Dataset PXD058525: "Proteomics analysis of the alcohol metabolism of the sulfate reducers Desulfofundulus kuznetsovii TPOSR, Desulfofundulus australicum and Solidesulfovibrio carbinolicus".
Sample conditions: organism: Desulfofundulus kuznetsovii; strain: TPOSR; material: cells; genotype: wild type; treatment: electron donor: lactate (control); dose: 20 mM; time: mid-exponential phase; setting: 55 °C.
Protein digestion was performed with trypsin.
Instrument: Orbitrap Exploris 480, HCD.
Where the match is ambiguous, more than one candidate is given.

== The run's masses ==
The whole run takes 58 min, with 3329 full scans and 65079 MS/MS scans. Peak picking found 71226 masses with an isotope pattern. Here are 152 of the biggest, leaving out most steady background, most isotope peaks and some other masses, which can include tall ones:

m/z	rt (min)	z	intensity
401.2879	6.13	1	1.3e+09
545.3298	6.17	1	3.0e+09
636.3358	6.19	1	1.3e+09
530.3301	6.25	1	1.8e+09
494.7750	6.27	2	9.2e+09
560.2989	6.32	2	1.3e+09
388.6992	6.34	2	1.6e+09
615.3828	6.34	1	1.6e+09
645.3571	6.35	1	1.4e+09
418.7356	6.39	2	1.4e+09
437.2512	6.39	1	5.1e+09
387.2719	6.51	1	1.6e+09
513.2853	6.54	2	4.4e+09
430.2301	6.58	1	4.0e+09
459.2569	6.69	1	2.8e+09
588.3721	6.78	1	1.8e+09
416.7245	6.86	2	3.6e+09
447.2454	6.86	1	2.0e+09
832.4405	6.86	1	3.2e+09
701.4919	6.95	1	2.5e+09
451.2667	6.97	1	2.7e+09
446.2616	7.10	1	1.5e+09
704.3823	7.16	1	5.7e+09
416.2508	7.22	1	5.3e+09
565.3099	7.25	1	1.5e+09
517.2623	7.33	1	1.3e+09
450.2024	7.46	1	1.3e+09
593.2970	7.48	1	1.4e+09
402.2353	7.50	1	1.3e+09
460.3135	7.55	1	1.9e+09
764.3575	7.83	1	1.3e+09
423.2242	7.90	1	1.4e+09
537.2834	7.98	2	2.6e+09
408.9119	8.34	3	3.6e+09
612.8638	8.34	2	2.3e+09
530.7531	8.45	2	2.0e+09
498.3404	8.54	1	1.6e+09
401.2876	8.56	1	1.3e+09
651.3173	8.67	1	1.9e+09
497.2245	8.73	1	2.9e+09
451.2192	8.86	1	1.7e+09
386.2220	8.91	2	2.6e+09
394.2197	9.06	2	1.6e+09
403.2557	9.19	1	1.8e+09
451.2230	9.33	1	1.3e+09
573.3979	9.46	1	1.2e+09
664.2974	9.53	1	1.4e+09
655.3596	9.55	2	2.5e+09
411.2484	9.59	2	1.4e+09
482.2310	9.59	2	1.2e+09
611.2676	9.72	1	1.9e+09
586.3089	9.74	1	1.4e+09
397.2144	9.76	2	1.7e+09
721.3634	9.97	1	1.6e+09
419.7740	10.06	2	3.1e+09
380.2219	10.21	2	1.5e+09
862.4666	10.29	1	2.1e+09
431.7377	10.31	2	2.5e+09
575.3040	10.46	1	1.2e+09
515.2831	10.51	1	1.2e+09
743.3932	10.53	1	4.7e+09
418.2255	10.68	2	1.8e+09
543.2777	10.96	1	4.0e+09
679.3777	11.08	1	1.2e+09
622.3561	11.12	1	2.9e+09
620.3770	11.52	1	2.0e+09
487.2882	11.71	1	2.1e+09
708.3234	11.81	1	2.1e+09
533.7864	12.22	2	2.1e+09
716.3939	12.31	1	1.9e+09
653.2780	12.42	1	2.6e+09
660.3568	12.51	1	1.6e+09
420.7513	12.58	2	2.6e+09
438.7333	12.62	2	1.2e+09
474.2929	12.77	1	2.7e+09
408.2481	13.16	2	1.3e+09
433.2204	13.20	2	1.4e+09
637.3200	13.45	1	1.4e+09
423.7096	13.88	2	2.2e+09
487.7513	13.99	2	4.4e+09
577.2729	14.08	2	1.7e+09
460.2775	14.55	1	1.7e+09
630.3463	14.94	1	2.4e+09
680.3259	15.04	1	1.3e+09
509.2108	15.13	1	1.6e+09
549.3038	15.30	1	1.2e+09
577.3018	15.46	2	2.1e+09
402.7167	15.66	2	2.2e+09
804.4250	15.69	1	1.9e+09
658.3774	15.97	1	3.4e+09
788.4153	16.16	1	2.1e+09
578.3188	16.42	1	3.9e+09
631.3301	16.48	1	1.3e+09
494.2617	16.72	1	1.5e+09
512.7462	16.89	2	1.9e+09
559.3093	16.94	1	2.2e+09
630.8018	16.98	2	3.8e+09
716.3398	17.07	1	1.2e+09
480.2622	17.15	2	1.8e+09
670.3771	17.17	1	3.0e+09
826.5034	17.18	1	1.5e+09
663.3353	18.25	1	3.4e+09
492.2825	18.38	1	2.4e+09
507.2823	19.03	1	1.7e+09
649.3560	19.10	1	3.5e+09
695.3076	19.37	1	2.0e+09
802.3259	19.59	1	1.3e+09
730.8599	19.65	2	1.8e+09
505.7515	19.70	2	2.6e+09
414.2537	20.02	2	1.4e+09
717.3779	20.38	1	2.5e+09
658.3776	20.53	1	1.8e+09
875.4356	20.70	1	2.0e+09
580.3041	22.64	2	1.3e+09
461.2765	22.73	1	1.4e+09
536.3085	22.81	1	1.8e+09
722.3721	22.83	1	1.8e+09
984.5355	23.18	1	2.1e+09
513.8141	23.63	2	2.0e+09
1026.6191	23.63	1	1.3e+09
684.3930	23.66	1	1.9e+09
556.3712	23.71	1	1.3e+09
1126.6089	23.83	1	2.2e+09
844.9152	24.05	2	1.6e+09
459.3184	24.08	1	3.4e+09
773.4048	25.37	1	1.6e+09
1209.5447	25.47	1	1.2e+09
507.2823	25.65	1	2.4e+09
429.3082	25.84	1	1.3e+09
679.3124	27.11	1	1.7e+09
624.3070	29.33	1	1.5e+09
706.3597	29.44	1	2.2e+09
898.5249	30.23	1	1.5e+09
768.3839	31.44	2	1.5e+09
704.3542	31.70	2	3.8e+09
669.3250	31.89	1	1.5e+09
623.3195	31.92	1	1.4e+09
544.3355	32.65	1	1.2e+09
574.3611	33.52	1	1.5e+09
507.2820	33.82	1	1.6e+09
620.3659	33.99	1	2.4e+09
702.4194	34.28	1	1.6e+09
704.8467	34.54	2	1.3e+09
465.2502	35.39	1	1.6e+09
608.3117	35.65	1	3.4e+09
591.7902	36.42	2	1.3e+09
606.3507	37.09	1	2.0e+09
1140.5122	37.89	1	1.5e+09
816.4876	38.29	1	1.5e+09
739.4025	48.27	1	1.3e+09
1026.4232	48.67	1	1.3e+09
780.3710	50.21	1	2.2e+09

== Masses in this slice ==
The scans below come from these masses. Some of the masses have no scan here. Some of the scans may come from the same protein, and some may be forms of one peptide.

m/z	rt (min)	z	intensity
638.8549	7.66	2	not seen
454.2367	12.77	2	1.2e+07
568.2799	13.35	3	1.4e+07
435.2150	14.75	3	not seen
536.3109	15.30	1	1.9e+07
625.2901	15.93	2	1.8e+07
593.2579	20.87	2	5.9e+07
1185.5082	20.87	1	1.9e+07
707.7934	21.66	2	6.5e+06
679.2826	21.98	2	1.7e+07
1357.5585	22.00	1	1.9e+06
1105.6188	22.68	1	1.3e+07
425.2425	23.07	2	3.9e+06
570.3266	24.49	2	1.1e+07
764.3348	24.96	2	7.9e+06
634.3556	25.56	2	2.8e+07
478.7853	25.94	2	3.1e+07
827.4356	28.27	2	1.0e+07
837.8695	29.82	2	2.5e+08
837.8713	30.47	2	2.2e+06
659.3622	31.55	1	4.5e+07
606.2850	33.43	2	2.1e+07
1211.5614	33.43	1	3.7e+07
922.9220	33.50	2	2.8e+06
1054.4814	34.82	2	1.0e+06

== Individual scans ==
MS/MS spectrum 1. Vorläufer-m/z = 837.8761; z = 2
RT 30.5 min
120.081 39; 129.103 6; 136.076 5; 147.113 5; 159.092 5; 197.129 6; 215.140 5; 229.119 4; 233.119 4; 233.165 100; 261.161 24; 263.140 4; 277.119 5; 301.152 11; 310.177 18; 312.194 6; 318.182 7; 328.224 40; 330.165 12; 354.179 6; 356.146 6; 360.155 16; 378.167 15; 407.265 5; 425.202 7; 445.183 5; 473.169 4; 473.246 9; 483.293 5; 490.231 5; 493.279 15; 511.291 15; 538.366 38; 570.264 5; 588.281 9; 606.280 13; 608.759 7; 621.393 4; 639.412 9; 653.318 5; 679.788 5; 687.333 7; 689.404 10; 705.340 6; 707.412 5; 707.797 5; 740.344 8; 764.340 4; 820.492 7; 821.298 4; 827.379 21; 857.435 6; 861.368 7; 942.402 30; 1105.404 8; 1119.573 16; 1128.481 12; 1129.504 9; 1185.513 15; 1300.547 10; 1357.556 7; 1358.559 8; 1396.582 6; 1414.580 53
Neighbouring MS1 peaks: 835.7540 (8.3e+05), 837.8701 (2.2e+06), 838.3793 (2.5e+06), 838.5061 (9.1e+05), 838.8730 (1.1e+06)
Sequences that fit:
* FIGGDGWDSSDLDYK 90%
Protein: Amino acid/amide ABC transporter substrate-binding protein, HAAT family (SAMN02745219_00937, A0A1M6DJ32, Desulfofundulus thermosubterraneus)
What each peak is:
* 120.081 = imm. F
* 129.103 = y1-H2O+
* 136.076 = imm. Y
* 147.113 = y1+
* 159.092 = imm. W
* 229.119 = int(DL)
* 233.165 = a2+
* 261.161 = b2+
* 310.177 = y2+
* 318.182 = b3+
* 425.202 = y3+
* 490.231 = b5+
* 653.318 = y5+
* 707.797 = y13++
* 740.344 = y6+
* 764.340 = y14++
* 827.379 = y7+
* 942.402 = y8+
* 1128.481 = y9+
* 1185.513 = y10+
* 1300.547 = y11+
* 1357.556 = y12+
* 1358.559 = y12+ iso1
* 1396.582 = y13-H2O+
* 1414.580 = y13+

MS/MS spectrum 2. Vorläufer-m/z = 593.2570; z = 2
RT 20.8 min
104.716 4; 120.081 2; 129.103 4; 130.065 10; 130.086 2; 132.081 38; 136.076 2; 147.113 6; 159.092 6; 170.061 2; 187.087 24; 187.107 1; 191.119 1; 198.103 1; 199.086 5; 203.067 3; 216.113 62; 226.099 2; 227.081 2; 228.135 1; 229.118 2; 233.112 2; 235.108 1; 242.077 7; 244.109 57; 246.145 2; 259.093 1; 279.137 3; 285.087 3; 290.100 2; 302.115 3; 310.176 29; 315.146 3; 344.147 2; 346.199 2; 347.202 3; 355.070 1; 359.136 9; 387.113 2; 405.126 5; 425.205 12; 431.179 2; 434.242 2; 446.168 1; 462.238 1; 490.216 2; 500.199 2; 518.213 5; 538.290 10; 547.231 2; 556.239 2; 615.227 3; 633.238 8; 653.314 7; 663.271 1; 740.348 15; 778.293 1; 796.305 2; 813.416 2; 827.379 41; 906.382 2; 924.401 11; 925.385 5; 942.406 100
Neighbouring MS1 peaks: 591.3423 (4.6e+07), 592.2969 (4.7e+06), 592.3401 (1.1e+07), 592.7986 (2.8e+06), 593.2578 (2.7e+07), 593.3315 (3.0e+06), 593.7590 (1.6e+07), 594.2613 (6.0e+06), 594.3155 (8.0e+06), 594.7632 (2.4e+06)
Relative to scan 1, the neutral mass is about 489.24 Da lighter. Recurring here: that scan's y1+, y2+, y3+, y5+, y6+, y7+ and y8+.
Sequences that fit:
* GWDSSDLDYK 99%
Protein: Amino acid/amide ABC transporter substrate-binding protein, HAAT family (SAMN02745219_00937, A0A1M6DJ32, Desulfofundulus thermosubterraneus)
What each peak is:
* 129.103 = y1-H2O+
* 130.086 = y1-NH3+
* 136.076 = imm. Y
* 147.113 = y1+
* 159.092 = imm. W
* 203.067 = int(DS)
* 216.113 = a2+
* 226.099 = b2-H2O+
* 229.118 = int(DL)
* 244.109 = b2+
* 290.100 = int(DSS)
* 302.115 = int(WD)
* 310.176 = y2+
* 344.147 = int(DLD)
* 359.136 = b3+
* 405.126 = int(DSSD)
* 425.205 = y3+
* 431.179 = int(SDLD)
* 446.168 = b4+
* 538.290 = y4+
* 556.239 = y9-NH3++
* 653.314 = y5+
* 740.348 = y6+
* 827.379 = y7+
* 924.401 = y8-H2O+
* 925.385 = y8-NH3+
* 942.406 = y8+

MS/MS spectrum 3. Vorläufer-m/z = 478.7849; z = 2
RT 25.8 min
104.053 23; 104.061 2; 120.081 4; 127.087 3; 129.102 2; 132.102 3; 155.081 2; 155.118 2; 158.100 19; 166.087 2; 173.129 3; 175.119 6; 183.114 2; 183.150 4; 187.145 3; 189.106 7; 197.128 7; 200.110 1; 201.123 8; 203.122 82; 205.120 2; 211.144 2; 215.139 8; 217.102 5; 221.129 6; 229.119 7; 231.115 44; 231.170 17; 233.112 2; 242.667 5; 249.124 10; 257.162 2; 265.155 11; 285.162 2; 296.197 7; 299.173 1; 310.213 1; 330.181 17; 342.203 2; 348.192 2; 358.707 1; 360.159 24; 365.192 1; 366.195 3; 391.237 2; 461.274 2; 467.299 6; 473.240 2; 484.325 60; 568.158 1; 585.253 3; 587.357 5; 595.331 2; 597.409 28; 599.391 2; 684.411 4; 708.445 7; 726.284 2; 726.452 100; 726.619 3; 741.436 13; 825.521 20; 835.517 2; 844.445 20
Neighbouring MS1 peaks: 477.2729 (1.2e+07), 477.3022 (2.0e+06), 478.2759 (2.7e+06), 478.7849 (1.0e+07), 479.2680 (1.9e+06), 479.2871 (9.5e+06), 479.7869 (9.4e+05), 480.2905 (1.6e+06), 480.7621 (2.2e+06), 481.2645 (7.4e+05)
Sequences that fit:
* MVELPIVR 80%
Protein: Citrate lyase subunit beta / citryl-CoA lyase (SAMN02745219_00139, A0A1M6AGQ1, Desulfofundulus thermosubterraneus), if the peptide is right
What each peak is:
* 104.053 = imm. M
* 175.119 = y1+
* 183.150 = int(LP-CO)
* 201.123 = int(VE-CO)
* 203.122 = a2+
* 211.144 = int(LP)
* 229.119 = int(VE)
* 231.115 = b2+
* 242.667 = y4++
* 257.162 = y2-NH3+
* 310.213 = int(PIV)
* 342.203 = int(VEL)
* 360.159 = b3+
* 467.299 = y4-NH3+
* 473.240 = b4+
* 484.325 = y4+
* 597.409 = y5+
* 708.445 = y6-H2O+
* 726.452 = y6+
* 825.521 = y7+

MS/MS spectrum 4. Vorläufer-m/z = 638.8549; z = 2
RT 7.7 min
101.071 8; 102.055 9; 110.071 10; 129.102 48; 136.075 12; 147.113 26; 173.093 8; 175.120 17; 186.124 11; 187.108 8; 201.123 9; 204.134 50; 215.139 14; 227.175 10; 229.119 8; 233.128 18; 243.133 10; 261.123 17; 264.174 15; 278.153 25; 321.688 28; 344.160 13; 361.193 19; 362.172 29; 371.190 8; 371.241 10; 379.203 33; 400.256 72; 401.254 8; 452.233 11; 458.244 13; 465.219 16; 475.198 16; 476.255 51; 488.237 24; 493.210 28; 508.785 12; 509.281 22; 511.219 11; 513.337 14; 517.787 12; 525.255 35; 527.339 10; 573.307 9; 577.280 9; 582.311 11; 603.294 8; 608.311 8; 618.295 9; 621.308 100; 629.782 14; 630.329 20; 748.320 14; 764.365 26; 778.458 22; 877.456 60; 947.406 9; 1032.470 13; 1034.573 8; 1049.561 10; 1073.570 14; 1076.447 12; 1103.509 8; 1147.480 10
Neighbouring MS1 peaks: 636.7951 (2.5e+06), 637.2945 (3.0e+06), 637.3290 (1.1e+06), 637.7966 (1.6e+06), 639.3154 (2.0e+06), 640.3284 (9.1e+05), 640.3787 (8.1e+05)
Sequences that fit:
* LEQQHQLPVGK 99%
Protein: Citrate lyase subunit beta / citryl-CoA lyase (SAMN02745219_00139, A0A1M6AGQ1, Desulfofundulus thermosubterraneus)
What each peak is:
* 101.071 = imm. Q
* 102.055 = imm. E
* 110.071 = imm. H
* 129.102 = y1-H2O+
* 147.113 = y1+
* 186.124 = y2-H2O+
* 187.108 = y2-NH3+
* 204.134 = y2+
* 215.139 = a2+
* 243.133 = b2+
* 371.190 = b3+
* 400.256 = y4+
* 509.281 = y9-NH3++
* 513.337 = y5+
* 517.787 = y9++
* 573.307 = y10-H2O++
* 582.311 = y10++
* 618.295 = b5-H2O+
* 630.329 = prec-NH3++
* 764.365 = b6+
* 778.458 = y7+
* 877.456 = b7+
* 1034.573 = y9+
* 1073.570 = b9+

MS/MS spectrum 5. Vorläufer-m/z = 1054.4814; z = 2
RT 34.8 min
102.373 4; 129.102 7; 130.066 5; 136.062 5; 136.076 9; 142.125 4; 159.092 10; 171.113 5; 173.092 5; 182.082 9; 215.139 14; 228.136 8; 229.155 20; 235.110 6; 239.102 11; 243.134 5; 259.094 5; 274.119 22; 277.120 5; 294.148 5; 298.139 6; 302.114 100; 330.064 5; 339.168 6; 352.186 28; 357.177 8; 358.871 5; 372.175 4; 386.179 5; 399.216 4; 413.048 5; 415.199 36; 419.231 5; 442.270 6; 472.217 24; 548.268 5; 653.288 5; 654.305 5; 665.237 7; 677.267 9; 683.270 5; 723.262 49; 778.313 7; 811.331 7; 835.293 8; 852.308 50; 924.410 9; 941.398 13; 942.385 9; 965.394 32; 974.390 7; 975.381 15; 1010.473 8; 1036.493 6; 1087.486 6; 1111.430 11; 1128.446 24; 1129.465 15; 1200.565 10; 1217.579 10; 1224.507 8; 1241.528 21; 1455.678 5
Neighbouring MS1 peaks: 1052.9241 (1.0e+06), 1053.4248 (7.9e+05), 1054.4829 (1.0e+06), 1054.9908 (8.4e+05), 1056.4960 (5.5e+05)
Sequences that fit: not identified

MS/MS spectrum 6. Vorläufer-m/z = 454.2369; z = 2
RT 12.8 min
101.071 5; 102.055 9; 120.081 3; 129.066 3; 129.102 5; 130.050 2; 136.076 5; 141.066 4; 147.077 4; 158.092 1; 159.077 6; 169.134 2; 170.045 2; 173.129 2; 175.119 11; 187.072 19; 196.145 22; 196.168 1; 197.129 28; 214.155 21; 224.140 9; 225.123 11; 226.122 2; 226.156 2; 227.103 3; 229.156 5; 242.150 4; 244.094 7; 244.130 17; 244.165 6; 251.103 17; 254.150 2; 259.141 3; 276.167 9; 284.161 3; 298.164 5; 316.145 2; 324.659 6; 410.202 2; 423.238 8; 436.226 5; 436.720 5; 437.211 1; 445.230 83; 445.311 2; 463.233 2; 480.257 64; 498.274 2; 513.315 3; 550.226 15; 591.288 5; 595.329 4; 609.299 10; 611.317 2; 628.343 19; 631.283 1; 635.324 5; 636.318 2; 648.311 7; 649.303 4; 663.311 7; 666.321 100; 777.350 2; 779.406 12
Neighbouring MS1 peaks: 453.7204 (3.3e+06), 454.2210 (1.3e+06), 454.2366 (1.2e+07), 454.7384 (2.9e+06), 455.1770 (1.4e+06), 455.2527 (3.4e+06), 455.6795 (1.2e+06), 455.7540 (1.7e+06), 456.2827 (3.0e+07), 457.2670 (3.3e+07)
Sequences that fit:
* QLGEGFTR 99%
Protein: Cob(I)alamin adenosyltransferase (SAMN02745218_01552, A0A1M4Z9M3, Desulfofundulus australicus)
What each peak is:
* 101.071 = a1+
* 102.055 = imm. E
* 120.081 = imm. F
* 158.092 = y1-NH3+
* 159.077 = int(GE-CO)
* 175.119 = y1+
* 187.072 = int(GE)
* 214.155 = a2+
* 224.140 = b2-H2O+
* 225.123 = b2-NH3+
* 242.150 = b2+
* 244.094 = int(GEG)
* 259.141 = y2-NH3+
* 276.167 = y2+
* 324.659 = y6-H2O++
* 410.202 = b4-H2O+
* 423.238 = y3+
* 445.230 = prec-H2O++
* 463.233 = y4-NH3+
* 480.257 = y4+
* 591.288 = y5-H2O+
* 609.299 = y5+
* 648.311 = y6-H2O+
* 666.321 = y6+
* 779.406 = y7+

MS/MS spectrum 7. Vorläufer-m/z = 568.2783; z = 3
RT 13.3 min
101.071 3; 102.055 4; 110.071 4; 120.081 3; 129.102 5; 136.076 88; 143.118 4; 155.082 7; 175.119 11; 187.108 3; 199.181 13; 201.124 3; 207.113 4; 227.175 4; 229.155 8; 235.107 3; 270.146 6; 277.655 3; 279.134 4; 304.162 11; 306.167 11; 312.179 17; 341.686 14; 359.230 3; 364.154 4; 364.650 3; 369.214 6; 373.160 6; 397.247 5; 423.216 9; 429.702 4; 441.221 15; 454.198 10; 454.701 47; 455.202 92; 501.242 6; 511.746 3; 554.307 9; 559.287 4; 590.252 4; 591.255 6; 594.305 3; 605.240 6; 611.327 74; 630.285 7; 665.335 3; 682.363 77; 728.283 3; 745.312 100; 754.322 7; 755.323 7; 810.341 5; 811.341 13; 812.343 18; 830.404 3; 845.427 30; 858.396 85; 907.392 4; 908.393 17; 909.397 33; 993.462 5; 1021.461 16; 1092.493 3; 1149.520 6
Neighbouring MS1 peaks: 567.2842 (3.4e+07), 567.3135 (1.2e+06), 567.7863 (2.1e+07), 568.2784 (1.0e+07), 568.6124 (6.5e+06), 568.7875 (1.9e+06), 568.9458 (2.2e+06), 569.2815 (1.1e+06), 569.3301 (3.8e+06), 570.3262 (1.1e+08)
Sequences that fit:
* RENTEDLYAGIEHR 99%
Protein: Isocitrate dehydrogenase (NAD+) (SAMN02745219_02406, A0A1M6ISS6, Desulfofundulus thermosubterraneus)
What each peak is:
* 102.055 = imm. E
* 110.071 = imm. H
* 136.076 = imm. Y
* 175.119 = y1+
* 207.113 = int(YA-CO)
* 235.107 = int(YA)
* 277.655 = y4++
* 306.167 = y5++
* 312.179 = y2+
* 341.686 = y6++
* 364.154 = b6-H2O++
* 364.650 = b6-NH3++
* 373.160 = b6++
* 423.216 = y7++
* 429.702 = b7++
* 441.221 = y3+
* 501.242 = b4+
* 554.307 = y4+
* 594.305 = y5-NH3+
* 611.327 = y5+
* 630.285 = b5+
* 665.335 = y6-NH3+
* 682.363 = y6+
* 728.283 = b6-NH3+
* 745.312 = b6+
* 830.404 = a7+
* 845.427 = y7+
* 858.396 = b7+
* 993.462 = a8+
* 1021.461 = b8+
* 1092.493 = b9+
* 1149.520 = b10+

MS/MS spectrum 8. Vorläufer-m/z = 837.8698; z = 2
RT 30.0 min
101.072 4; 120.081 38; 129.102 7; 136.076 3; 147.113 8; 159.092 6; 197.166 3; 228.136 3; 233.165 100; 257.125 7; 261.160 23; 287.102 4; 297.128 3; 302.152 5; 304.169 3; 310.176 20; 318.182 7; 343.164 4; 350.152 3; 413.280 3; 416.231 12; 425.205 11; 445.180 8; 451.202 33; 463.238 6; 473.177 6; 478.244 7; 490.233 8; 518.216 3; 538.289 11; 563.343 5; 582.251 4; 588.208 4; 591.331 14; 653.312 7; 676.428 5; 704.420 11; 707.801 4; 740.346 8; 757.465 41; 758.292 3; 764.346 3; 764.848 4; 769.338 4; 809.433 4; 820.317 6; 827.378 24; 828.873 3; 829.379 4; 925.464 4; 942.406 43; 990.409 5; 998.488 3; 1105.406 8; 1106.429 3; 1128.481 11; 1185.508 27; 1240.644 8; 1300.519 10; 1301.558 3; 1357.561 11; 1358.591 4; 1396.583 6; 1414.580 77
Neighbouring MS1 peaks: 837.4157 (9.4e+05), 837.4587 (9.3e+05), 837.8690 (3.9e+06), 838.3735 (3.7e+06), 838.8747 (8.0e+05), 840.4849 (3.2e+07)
Same precursor as scan 1 and at about the same time. The peaks in common include scan 1's y6+, y7+, y8+, y9+, y10+, y12+, y13+ and y13++.
Sequences that fit:
* FIGGDGWDSSDLDYK 99%
Protein: Amino acid/amide ABC transporter substrate-binding protein, HAAT family (SAMN02745219_00937, A0A1M6DJ32, Desulfofundulus thermosubterraneus)
What each peak is:
* 120.081 = imm. F
* 129.102 = y1-H2O+
* 136.076 = imm. Y
* 147.113 = y1+
* 159.092 = imm. W
* 228.136 = int(IGG)
* 233.165 = a2+
* 261.160 = b2+
* 287.102 = int(GGDG)
* 310.176 = y2+
* 318.182 = b3+
* 343.164 = int(IGGD)
* 425.205 = y3+
* 490.233 = b5+
* 538.289 = y4+
* 653.312 = y5+
* 707.801 = y13++
* 740.346 = y6+
* 827.378 = y7+
* 828.873 = prec-H2O++
* 829.379 = prec-H2O++ iso1
* 942.406 = y8+
* 1128.481 = y9+
* 1185.508 = y10+
* 1357.561 = y12+
* 1396.583 = y13-H2O+
* 1414.580 = y13+

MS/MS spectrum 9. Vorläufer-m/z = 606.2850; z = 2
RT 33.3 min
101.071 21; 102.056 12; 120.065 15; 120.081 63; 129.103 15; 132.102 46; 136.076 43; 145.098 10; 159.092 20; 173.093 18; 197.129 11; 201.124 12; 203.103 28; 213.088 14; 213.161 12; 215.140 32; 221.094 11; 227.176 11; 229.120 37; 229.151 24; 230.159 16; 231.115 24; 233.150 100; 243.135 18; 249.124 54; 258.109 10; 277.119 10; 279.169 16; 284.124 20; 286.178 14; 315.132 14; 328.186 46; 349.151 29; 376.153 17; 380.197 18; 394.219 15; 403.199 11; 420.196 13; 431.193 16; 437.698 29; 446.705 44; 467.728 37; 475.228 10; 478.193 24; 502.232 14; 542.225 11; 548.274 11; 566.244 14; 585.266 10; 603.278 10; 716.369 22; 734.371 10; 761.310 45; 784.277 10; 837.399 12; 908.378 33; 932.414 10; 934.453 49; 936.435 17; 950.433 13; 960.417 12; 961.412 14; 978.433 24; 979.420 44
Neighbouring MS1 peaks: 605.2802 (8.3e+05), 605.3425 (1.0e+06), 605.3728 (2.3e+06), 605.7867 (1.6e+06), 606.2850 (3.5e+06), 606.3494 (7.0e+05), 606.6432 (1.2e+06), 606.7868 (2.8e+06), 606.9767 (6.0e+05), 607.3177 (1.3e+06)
Sequences that fit:
* YGQEPDAFATL 99%
Protein: Amino acid/amide ABC transporter substrate-binding protein, HAAT family (SAMN02745219_00937, A0A1M6DJ32, Desulfofundulus thermosubterraneus)
What each peak is:
* 101.071 = imm. Q
* 102.056 = imm. E
* 120.081 = imm. F
* 132.102 = y1+
* 136.076 = imm. Y
* 215.140 = y2-H2O+
* 221.094 = b2+
* 233.150 = y2+
* 284.124 = int(PDA)
* 286.178 = y3-H2O+
* 315.132 = int(GQE)
* 349.151 = b3+
* 431.193 = int(PDAF)
* 478.193 = b4+
* 502.232 = int(PDAFA)
* 603.278 = int(PDAFAT)
* 734.371 = y7+
* 761.310 = b7+
* 908.378 = b8+
* 961.412 = b9-H2O+
* 979.420 = b9+

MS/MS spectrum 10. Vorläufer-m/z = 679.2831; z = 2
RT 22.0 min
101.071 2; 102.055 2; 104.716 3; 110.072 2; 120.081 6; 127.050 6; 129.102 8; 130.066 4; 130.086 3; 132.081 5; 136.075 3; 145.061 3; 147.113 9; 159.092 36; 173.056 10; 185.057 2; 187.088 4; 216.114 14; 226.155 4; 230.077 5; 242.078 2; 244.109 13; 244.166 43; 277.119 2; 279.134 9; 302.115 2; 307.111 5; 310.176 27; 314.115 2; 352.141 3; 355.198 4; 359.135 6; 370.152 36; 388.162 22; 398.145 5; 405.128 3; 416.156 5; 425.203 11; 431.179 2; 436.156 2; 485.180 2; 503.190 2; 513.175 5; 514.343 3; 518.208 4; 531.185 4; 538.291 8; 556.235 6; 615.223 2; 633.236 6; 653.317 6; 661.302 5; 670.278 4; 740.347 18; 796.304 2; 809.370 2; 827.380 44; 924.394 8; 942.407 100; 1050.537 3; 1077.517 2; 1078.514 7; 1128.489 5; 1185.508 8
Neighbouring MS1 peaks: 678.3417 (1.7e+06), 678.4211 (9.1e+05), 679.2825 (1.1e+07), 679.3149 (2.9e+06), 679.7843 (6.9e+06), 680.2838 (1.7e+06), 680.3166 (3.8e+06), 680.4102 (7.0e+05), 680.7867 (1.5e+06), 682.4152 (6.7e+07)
Relative to scan 2, this peptide measures about 172.05 Da heavier. Recurring here: scan 2's y1+, y2+, y3+, y4+, y5+, y6+, y7+ and y8+. Moved by the same mass: that scan's b2+ to 416.156 (b4+ here), b3+ to 531.185 (b5+ here).
Sequences that fit:
* GDGWDSSDLDYK 99%
Protein: Amino acid/amide ABC transporter substrate-binding protein, HAAT family (SAMN02745219_00937, A0A1M6DJ32, Desulfofundulus thermosubterraneus)
What each peak is:
* 129.102 = y1-H2O+
* 130.086 = y1-NH3+
* 136.075 = imm. Y
* 145.061 = a2+
* 147.113 = y1+
* 159.092 = imm. W
* 173.056 = b2+
* 216.114 = int(GW-CO)
* 230.077 = b3+
* 244.109 = int(GW)
* 302.115 = int(WD)
* 310.176 = y2+
* 359.135 = int(DGW)
* 388.162 = a4+
* 398.145 = b4-H2O+
* 405.128 = int(DSSD)
* 416.156 = b4+
* 425.203 = y3+
* 431.179 = int(SDLD)
* 503.190 = a5+
* 513.175 = b5-H2O+
* 531.185 = b5+
* 538.291 = y4+
* 556.235 = y9-NH3++
* 653.317 = y5+
* 670.278 = prec-H2O++
* 740.347 = y6+
* 809.370 = y7-H2O+
* 827.380 = y7+
* 924.394 = y8-H2O+
* 942.407 = y8+
* 1128.489 = y9+
* 1185.508 = y10+

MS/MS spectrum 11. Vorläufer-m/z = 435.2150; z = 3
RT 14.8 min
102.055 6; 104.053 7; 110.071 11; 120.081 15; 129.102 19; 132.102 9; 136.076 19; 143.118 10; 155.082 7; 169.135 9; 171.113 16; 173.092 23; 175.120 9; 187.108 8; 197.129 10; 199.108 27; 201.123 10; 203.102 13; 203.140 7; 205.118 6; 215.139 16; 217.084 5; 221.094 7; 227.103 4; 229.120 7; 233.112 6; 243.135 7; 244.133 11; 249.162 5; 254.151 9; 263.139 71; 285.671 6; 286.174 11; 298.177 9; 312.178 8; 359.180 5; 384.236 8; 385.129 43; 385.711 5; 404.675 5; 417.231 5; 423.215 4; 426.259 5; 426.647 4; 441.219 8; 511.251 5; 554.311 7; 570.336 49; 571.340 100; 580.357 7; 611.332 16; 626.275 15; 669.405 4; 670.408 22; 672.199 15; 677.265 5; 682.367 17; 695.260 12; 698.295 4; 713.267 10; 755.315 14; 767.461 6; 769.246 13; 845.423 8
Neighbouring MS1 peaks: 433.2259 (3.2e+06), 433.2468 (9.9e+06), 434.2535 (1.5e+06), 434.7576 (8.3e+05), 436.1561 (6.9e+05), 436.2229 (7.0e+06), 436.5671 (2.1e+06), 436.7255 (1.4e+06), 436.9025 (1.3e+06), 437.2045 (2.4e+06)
Relative to scan 7, this peptide measures about 399.19 Da lighter. Recurring here: that scan's y1+, y2+, y3+, y4+, y5+, y6+, y7+ and y7++.
Sequences that fit:
* TEDLYAGIEHR 90%
Protein: Isocitrate dehydrogenase (NAD+) (SAMN02745219_02406, A0A1M6ISS6, Desulfofundulus thermosubterraneus)
What each peak is:
* 102.055 = imm. E
* 110.071 = imm. H
* 136.076 = imm. Y
* 175.120 = y1+
* 203.102 = a2+
* 312.178 = y2+
* 423.215 = y7++
* 441.219 = y3+
* 554.311 = y4+
* 611.332 = y5+
* 682.367 = y6+
* 845.423 = y7+

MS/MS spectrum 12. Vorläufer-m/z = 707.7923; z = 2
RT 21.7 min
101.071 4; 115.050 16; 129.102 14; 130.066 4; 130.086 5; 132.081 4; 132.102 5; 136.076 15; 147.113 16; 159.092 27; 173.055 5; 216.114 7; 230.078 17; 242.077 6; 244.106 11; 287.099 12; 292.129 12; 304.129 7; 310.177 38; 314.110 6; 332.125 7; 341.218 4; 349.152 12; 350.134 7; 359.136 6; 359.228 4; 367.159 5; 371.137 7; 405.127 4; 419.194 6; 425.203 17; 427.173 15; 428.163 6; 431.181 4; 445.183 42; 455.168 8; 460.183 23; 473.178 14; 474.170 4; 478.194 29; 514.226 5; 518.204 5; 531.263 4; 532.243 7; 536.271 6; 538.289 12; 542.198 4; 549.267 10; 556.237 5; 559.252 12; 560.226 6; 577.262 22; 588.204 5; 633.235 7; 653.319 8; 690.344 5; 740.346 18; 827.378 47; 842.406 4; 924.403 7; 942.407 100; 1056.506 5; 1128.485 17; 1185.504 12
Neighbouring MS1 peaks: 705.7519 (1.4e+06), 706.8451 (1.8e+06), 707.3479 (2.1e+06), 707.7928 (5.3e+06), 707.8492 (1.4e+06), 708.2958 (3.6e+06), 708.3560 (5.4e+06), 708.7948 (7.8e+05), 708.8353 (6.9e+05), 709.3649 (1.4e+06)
Compared with scan 10, the neutral mass is about 57.02 Da heavier. Shared peaks include scan 10's y3+, y4+, y5+, y6+, y7+, y8+, y9+ and y10+. Shifted by that mass: that scan's b2+ to 230.078 (b3+ here), b3+ to 287.099 (b4+ here), b4+ to 473.178 (b5+ here), b5+ to 588.204 (b6+ here).
Sequences that fit:
* GGDGWDSSDLDYK 99%
Protein: Amino acid/amide ABC transporter substrate-binding protein, HAAT family (SAMN02745219_00937, A0A1M6DJ32, Desulfofundulus thermosubterraneus)
What each peak is:
* 115.050 = b2+
* 129.102 = y1-H2O+
* 130.086 = y1-NH3+
* 136.076 = imm. Y
* 147.113 = y1+
* 159.092 = imm. W
* 173.055 = int(GD)
* 216.114 = int(GW-CO)
* 230.078 = b3+
* 244.106 = int(GW)
* 287.099 = b4+
* 310.177 = y2+
* 359.136 = int(DGW)
* 405.127 = int(DSSD)
* 425.203 = y3+
* 431.181 = int(SDLD)
* 445.183 = a5+
* 455.168 = b5-H2O+
* 473.178 = b5+
* 538.289 = y4+
* 556.237 = y9-NH3++
* 588.204 = b6+
* 653.319 = y5+
* 740.346 = y6+
* 827.378 = y7+
* 924.403 = y8-H2O+
* 942.407 = y8+
* 1128.485 = y9+
* 1185.504 = y10+

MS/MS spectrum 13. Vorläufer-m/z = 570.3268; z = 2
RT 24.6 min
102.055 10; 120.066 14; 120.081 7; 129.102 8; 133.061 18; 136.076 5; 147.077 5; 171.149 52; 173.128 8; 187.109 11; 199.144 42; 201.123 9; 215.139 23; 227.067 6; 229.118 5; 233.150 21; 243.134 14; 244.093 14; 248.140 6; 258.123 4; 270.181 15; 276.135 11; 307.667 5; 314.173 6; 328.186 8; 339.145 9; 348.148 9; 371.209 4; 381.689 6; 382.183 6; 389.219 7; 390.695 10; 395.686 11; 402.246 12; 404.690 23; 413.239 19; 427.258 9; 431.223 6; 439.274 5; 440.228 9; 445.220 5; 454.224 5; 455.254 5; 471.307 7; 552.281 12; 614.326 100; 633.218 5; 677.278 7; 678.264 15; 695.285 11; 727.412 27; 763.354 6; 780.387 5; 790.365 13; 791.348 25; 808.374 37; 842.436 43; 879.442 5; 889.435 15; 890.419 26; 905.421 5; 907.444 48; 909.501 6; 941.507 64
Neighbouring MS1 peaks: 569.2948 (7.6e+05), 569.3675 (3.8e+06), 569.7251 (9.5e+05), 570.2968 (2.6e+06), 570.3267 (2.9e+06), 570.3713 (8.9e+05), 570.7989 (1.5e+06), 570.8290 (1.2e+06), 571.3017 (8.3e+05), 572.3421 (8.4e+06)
Sequences that fit:
* VVVDIPDVAGR 99%
Protein: ATP-dependent zinc metalloprotease FtsH (ftsH, A0A1M6DXY9, Desulfofundulus thermosubterraneus)
What each peak is:
* 171.149 = a2+
* 199.144 = b2+
* 307.667 = y6++
* 314.173 = int(VVD)
* 328.186 = int(VDI)
* 402.246 = y4+
* 413.239 = b4+
* 427.258 = int(VVDI)
* 614.326 = y6+
* 727.412 = y7+
* 842.436 = y8+
* 941.507 = y9+

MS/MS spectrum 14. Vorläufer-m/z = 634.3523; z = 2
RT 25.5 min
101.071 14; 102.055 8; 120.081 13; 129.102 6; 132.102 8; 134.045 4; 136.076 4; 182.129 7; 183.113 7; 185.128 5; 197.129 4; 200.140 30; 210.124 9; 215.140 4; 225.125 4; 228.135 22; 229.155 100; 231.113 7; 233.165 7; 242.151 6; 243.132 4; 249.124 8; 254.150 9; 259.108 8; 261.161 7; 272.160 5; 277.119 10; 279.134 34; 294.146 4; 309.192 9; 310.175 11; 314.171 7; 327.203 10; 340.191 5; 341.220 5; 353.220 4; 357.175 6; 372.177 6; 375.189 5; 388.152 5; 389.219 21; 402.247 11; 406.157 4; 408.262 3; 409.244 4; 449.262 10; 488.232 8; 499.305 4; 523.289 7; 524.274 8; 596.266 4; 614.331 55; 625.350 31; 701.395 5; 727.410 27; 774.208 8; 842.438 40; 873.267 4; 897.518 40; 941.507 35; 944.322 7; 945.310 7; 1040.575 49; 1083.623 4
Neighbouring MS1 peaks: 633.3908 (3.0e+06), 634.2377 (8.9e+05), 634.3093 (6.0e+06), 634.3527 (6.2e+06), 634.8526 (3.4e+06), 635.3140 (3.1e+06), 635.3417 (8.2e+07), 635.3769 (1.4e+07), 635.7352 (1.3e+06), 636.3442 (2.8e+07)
Compared with scan 13, this peptide measures about 128.05 Da heavier. The peaks in common include that scan's y4+, y6+, y7+, y8+ and y9+. Moved by the same mass: scan 13's b2+ to 327.203 (b3+ here).
Sequences that fit:
* QVVVDIPDVAGR 90%
Protein: ATP-dependent zinc metalloprotease FtsH (ftsH, A0A1M6DXY9, Desulfofundulus thermosubterraneus)
What each peak is:
* 101.071 = a1+
* 200.140 = a2+
* 210.124 = b2-H2O+
* 228.135 = b2+
* 309.192 = b3-H2O+
* 310.175 = b3-NH3+
* 314.171 = int(VVD)
* 327.203 = b3+
* 402.247 = y4+
* 408.262 = b4-H2O+
* 409.244 = b4-NH3+
* 523.289 = b5-H2O+
* 524.274 = b5-NH3+
* 614.331 = y6+
* 625.350 = prec-H2O++
* 727.410 = y7+
* 842.438 = y8+
* 941.507 = y9+
* 1040.575 = y10+

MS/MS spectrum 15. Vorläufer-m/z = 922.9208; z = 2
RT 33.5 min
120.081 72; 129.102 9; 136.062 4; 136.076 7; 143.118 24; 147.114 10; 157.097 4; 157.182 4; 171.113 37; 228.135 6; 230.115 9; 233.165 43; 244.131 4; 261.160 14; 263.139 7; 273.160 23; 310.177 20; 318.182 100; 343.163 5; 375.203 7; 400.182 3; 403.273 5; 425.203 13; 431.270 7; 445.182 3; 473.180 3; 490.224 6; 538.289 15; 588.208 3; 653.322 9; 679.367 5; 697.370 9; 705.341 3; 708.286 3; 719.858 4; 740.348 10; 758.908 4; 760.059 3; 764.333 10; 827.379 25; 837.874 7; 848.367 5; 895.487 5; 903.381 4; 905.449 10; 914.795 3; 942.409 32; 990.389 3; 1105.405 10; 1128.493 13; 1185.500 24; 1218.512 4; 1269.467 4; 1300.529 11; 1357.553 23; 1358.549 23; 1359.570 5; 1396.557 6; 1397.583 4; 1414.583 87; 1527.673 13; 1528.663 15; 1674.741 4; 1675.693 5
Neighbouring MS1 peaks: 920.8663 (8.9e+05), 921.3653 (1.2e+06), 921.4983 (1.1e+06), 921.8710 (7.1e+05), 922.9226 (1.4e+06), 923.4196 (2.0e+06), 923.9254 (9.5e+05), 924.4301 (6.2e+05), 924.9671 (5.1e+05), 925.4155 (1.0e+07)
Compared with scan 1, this peptide measures about 170.09 Da heavier. Shared peaks include scan 1's y7+, y8+, y9+, y10+, y11+, y12+, y13+ and y14++.
Sequences that fit:
* AVFIGGDGWDSSDLDYK 99%
Protein: Amino acid/amide ABC transporter substrate-binding protein, HAAT family (SAMN02745219_00937, A0A1M6DJ32, Desulfofundulus thermosubterraneus)
What each peak is:
* 120.081 = imm. F
* 129.102 = y1-H2O+
* 136.076 = imm. Y
* 143.118 = a2+
* 147.114 = y1+
* 171.113 = b2+
* 228.135 = int(IGG)
* 233.165 = int(FI-CO)
* 261.160 = int(FI)
* 310.177 = y2+
* 318.182 = b3+
* 343.163 = int(IGGD)
* 375.203 = int(FIGG)
* 403.273 = a4+
* 425.203 = y3+
* 431.270 = b4+
* 538.289 = y4+
* 653.322 = y5+
* 740.348 = y6+
* 764.333 = y14++
* 827.379 = y7+
* 837.874 = y15++
* 942.409 = y8+
* 1128.493 = y9+
* 1185.500 = y10+
* 1300.529 = y11+
* 1357.553 = y12+
* 1358.549 = y12+ iso1
* 1396.557 = y13-H2O+
* 1414.583 = y13+
* 1527.673 = y14+
* 1528.663 = y14+ iso1
* 1674.741 = y15+

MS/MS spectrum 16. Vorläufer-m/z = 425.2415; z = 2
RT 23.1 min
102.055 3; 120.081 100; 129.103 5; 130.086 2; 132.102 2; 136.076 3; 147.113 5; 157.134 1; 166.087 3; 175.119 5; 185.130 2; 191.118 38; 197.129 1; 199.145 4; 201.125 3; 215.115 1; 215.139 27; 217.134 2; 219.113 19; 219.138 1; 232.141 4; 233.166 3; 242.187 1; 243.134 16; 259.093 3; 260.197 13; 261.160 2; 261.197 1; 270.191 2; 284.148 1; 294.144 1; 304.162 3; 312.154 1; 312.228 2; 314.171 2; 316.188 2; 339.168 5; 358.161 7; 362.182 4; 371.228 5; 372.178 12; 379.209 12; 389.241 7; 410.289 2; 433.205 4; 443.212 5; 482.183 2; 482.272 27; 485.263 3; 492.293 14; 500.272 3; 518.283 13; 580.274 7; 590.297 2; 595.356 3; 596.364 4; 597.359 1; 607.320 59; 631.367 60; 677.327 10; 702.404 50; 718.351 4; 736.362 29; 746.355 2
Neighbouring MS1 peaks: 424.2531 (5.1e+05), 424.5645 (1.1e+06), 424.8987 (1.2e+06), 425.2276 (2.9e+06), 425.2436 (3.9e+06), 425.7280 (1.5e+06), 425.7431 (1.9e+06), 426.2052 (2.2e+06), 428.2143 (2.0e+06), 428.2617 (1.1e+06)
Sequences that fit:
* FALEELK 95%
Protein: Amino acid/amide ABC transporter substrate-binding protein, HAAT family (SAMN02745219_00937, A0A1M6DJ32, Desulfofundulus thermosubterraneus)
What each peak is:
* 102.055 = imm. E
* 120.081 = imm. F
* 129.103 = y1-H2O+
* 130.086 = y1-NH3+
* 147.113 = y1+
* 157.134 = int(AL-CO)
* 185.130 = int(AL)
* 191.118 = a2+
* 215.139 = int(LE-CO)
* 219.113 = b2+
* 242.187 = y2-H2O+
* 243.134 = int(LE)
* 259.093 = int(EE)
* 260.197 = y2+
* 314.171 = int(ALE)
* 316.188 = y5++
* 371.228 = y3-H2O+
* 372.178 = int(LEE)
* 389.241 = y3+
* 443.212 = int(ALEE)
* 485.263 = int(LEEL)
* 500.272 = y4-H2O+
* 518.283 = y4+
* 631.367 = y5+
* 702.404 = y6+

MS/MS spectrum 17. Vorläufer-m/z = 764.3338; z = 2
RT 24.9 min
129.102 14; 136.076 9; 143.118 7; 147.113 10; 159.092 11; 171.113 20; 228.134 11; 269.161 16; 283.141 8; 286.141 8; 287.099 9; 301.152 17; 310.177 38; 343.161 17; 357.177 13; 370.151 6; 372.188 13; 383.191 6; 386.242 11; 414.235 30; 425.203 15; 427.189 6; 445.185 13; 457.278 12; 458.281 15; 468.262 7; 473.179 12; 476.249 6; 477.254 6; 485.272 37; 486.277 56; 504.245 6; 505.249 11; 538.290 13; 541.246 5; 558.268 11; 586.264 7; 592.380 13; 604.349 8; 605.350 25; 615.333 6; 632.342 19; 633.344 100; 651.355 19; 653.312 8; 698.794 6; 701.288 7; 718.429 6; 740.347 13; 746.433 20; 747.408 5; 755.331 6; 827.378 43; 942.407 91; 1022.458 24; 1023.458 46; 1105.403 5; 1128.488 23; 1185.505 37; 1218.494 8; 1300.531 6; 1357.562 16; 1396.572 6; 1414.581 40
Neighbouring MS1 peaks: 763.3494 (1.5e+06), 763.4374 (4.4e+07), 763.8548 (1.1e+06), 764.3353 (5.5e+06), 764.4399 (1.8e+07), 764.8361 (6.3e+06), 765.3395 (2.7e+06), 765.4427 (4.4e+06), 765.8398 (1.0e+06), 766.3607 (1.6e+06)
Relative to scan 12, the neutral mass is about 113.08 Da heavier. Shared peaks include that scan's y3+, y4+, y5+, y6+, y7+, y8+, y9+ and y10+. Moved by the same mass: scan 12's b2+ to 228.134 (b3+ here), b3+ to 343.161 (b4+ here), b5+ to 586.264 (b6+ here), b6+ to 701.288 (b7+ here).
Sequences that fit:
* IGGDGWDSSDLDYK 99%
Protein: Amino acid/amide ABC transporter substrate-binding protein, HAAT family (SAMN02745219_00937, A0A1M6DJ32, Desulfofundulus thermosubterraneus)
What each peak is:
* 129.102 = y1-H2O+
* 136.076 = imm. Y
* 143.118 = a2+
* 147.113 = y1+
* 159.092 = imm. W
* 171.113 = b2+
* 228.134 = b3+
* 287.099 = int(GGDG)
* 310.177 = y2+
* 343.161 = b4+
* 425.203 = y3+
* 538.290 = y4+
* 558.268 = a6+
* 586.264 = b6+
* 653.312 = y5+
* 698.794 = y13-H2O++
* 701.288 = b7+
* 740.347 = y6+
* 755.331 = prec-H2O++
* 827.378 = y7+
* 942.407 = y8+
* 1128.488 = y9+
* 1185.505 = y10+
* 1218.494 = b12+
* 1300.531 = y11+
* 1357.562 = y12+
* 1396.572 = y13-H2O+
* 1414.581 = y13+

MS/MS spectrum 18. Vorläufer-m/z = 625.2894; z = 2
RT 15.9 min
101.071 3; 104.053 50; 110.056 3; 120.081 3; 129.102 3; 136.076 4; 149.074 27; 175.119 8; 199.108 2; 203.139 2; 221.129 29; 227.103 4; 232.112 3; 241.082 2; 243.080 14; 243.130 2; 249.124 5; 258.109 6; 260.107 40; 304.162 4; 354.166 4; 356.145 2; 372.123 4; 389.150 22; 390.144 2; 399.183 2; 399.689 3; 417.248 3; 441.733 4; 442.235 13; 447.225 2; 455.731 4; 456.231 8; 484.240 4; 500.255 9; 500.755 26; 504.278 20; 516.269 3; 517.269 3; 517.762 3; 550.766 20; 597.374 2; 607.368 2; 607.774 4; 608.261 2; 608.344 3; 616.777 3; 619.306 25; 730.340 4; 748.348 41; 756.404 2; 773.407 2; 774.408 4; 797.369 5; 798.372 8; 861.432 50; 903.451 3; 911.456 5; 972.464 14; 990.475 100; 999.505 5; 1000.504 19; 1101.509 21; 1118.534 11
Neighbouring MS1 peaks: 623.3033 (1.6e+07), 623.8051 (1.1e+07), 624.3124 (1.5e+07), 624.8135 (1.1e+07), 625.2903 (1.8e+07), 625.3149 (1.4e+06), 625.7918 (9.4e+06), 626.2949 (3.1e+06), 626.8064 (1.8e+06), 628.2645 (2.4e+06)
Sequences that fit:
* MQELEDSIER 99%
Protein: ATP-dependent zinc metalloprotease FtsH (ftsH, A0A1M6DXY9, Desulfofundulus thermosubterraneus)
What each peak is:
* 101.071 = imm. Q
* 104.053 = imm. M
* 175.119 = y1+
* 232.112 = a2+
* 243.080 = b2-NH3+
* 258.109 = int(QE)
* 260.107 = b2+
* 304.162 = y2+
* 372.123 = b3-NH3+
* 389.150 = b3+
* 417.248 = y3+
* 504.278 = y4+
* 550.766 = y9-H2O++
* 616.777 = prec-NH3++
* 619.306 = y5+
* 730.340 = y6-H2O+
* 748.348 = y6+
* 861.432 = y7+
* 972.464 = y8-H2O+
* 990.475 = y8+
* 1101.509 = y9-NH3+
* 1118.534 = y9+

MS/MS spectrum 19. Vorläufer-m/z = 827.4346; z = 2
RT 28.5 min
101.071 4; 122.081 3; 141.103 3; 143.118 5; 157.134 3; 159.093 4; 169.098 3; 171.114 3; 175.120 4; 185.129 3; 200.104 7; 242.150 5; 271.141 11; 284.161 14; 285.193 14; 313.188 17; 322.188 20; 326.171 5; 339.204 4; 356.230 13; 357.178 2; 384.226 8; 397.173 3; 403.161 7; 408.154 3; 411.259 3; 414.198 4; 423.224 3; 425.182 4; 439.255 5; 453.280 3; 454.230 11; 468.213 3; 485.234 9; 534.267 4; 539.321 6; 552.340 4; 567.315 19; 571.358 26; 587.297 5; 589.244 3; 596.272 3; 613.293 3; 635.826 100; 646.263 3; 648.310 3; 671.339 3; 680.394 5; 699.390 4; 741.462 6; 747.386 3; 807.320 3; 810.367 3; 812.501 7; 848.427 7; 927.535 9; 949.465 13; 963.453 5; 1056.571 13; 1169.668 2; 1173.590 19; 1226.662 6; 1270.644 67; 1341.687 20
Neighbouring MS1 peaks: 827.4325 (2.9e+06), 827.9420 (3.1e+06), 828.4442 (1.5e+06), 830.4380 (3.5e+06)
Sequences that fit:
* AAGIAPPLDTVNPDFR 99%
Protein: Citrate lyase subunit beta / citryl-CoA lyase (SAMN02745219_00139, A0A1M6AGQ1, Desulfofundulus thermosubterraneus)
What each peak is:
* 141.103 = int(AP-CO)
* 143.118 = int(GI-CO)
* 157.134 = int(IA-CO)
* 169.098 = int(AP)
* 171.114 = int(GI)
* 175.120 = y1+
* 185.129 = int(IA)
* 200.104 = b3+
* 242.150 = int(AGI)
* 285.193 = a4+
* 313.188 = b4+
* 322.188 = y2+
* 326.171 = int(PLD)
* 339.204 = int(GIAP)
* 356.230 = a5+
* 384.226 = b5+
* 423.224 = int(PPLD)
* 534.267 = y4+
* 587.297 = y10++
* 635.826 = y11++
* 648.310 = y5+
* 671.339 = y12++
* 747.386 = y6+
* 848.427 = y7+
* 963.453 = y8+
* 1173.590 = y10+
* 1270.644 = y11+
* 1341.687 = y12+

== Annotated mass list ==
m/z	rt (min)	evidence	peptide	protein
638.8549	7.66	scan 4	LEQQHQLPVGK	Citrate lyase subunit beta / citryl-CoA lyase (A0A1M6AGQ1)
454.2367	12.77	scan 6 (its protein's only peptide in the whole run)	QLGEGFTR	Cob(I)alamin adenosyltransferase (A0A1M4Z9M3) (rests on one peptide)
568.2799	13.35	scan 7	RENTEDLYAGIEHR	Isocitrate dehydrogenase (NAD+) (A0A1M6ISS6)
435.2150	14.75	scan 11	TEDLYAGIEHR	Isocitrate dehydrogenase (NAD+) (A0A1M6ISS6)
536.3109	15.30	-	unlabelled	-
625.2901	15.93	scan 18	MQELEDSIER	ftsH
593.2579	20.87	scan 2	GWDSSDLDYK	Amino acid/amide ABC transporter substrate-binding protein, HAAT family (A0A1M6DJ32)
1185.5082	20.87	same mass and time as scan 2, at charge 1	GWDSSDLDYK	Amino acid/amide ABC transporter substrate-binding protein, HAAT family (A0A1M6DJ32)
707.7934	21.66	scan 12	GGDGWDSSDLDYK	Amino acid/amide ABC transporter substrate-binding protein, HAAT family (A0A1M6DJ32)
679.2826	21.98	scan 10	GDGWDSSDLDYK	Amino acid/amide ABC transporter substrate-binding protein, HAAT family (A0A1M6DJ32)
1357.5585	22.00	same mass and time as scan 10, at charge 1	GDGWDSSDLDYK	Amino acid/amide ABC transporter substrate-binding protein, HAAT family (A0A1M6DJ32)
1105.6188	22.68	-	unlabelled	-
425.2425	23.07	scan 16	FALEELK	Amino acid/amide ABC transporter substrate-binding protein, HAAT family (A0A1M6DJ32)
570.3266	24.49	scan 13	VVVDIPDVAGR	ftsH
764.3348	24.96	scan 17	IGGDGWDSSDLDYK	Amino acid/amide ABC transporter substrate-binding protein, HAAT family (A0A1M6DJ32)
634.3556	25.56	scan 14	QVVVDIPDVAGR	ftsH
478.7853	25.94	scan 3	MVELPIVR (uncertain)	Citrate lyase subunit beta / citryl-CoA lyase (A0A1M6AGQ1), if the peptide is right
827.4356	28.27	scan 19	AAGIAPPLDTVNPDFR	Citrate lyase subunit beta / citryl-CoA lyase (A0A1M6AGQ1)
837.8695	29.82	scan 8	FIGGDGWDSSDLDYK	Amino acid/amide ABC transporter substrate-binding protein, HAAT family (A0A1M6DJ32)
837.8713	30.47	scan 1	FIGGDGWDSSDLDYK	Amino acid/amide ABC transporter substrate-binding protein, HAAT family (A0A1M6DJ32)
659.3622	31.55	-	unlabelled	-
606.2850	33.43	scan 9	YGQEPDAFATL	Amino acid/amide ABC transporter substrate-binding protein, HAAT family (A0A1M6DJ32)
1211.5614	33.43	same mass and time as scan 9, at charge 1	YGQEPDAFATL	Amino acid/amide ABC transporter substrate-binding protein, HAAT family (A0A1M6DJ32)
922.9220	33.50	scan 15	AVFIGGDGWDSSDLDYK	Amino acid/amide ABC transporter substrate-binding protein, HAAT family (A0A1M6DJ32)
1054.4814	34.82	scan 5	unlabelled	-

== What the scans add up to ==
- Scans 1, 2, 8, 9, 10, 12, 15, 16 and 17: 8 peptides of Amino acid/amide ABC transporter substrate-binding protein, HAAT family (SAMN02745219_00937, A0A1M6DJ32, Desulfofundulus thermosubterraneus). These scans cover residues 170-176, 260-276 and 307-317 of its 389 residues.
- Scans 4 and 19: 2 peptides of Citrate lyase subunit beta / citryl-CoA lyase (SAMN02745219_00139, A0A1M6AGQ1, Desulfofundulus thermosubterraneus). These scans cover residues 109-119 and 182-197 of its 287 residues. Scan 3 may belong here too.
- Scans 7 and 11: 2 peptides of Isocitrate dehydrogenase (NAD+) (SAMN02745219_02406, A0A1M6ISS6, Desulfofundulus thermosubterraneus). These scans cover residues 117-130 of its 334 residues.
- Scans 13, 14 and 18: 3 peptides of ATP-dependent zinc metalloprotease FtsH (ftsH, A0A1M6DXY9, Desulfofundulus thermosubterraneus). These scans cover residues 323-334 and 389-398 of its 610 residues.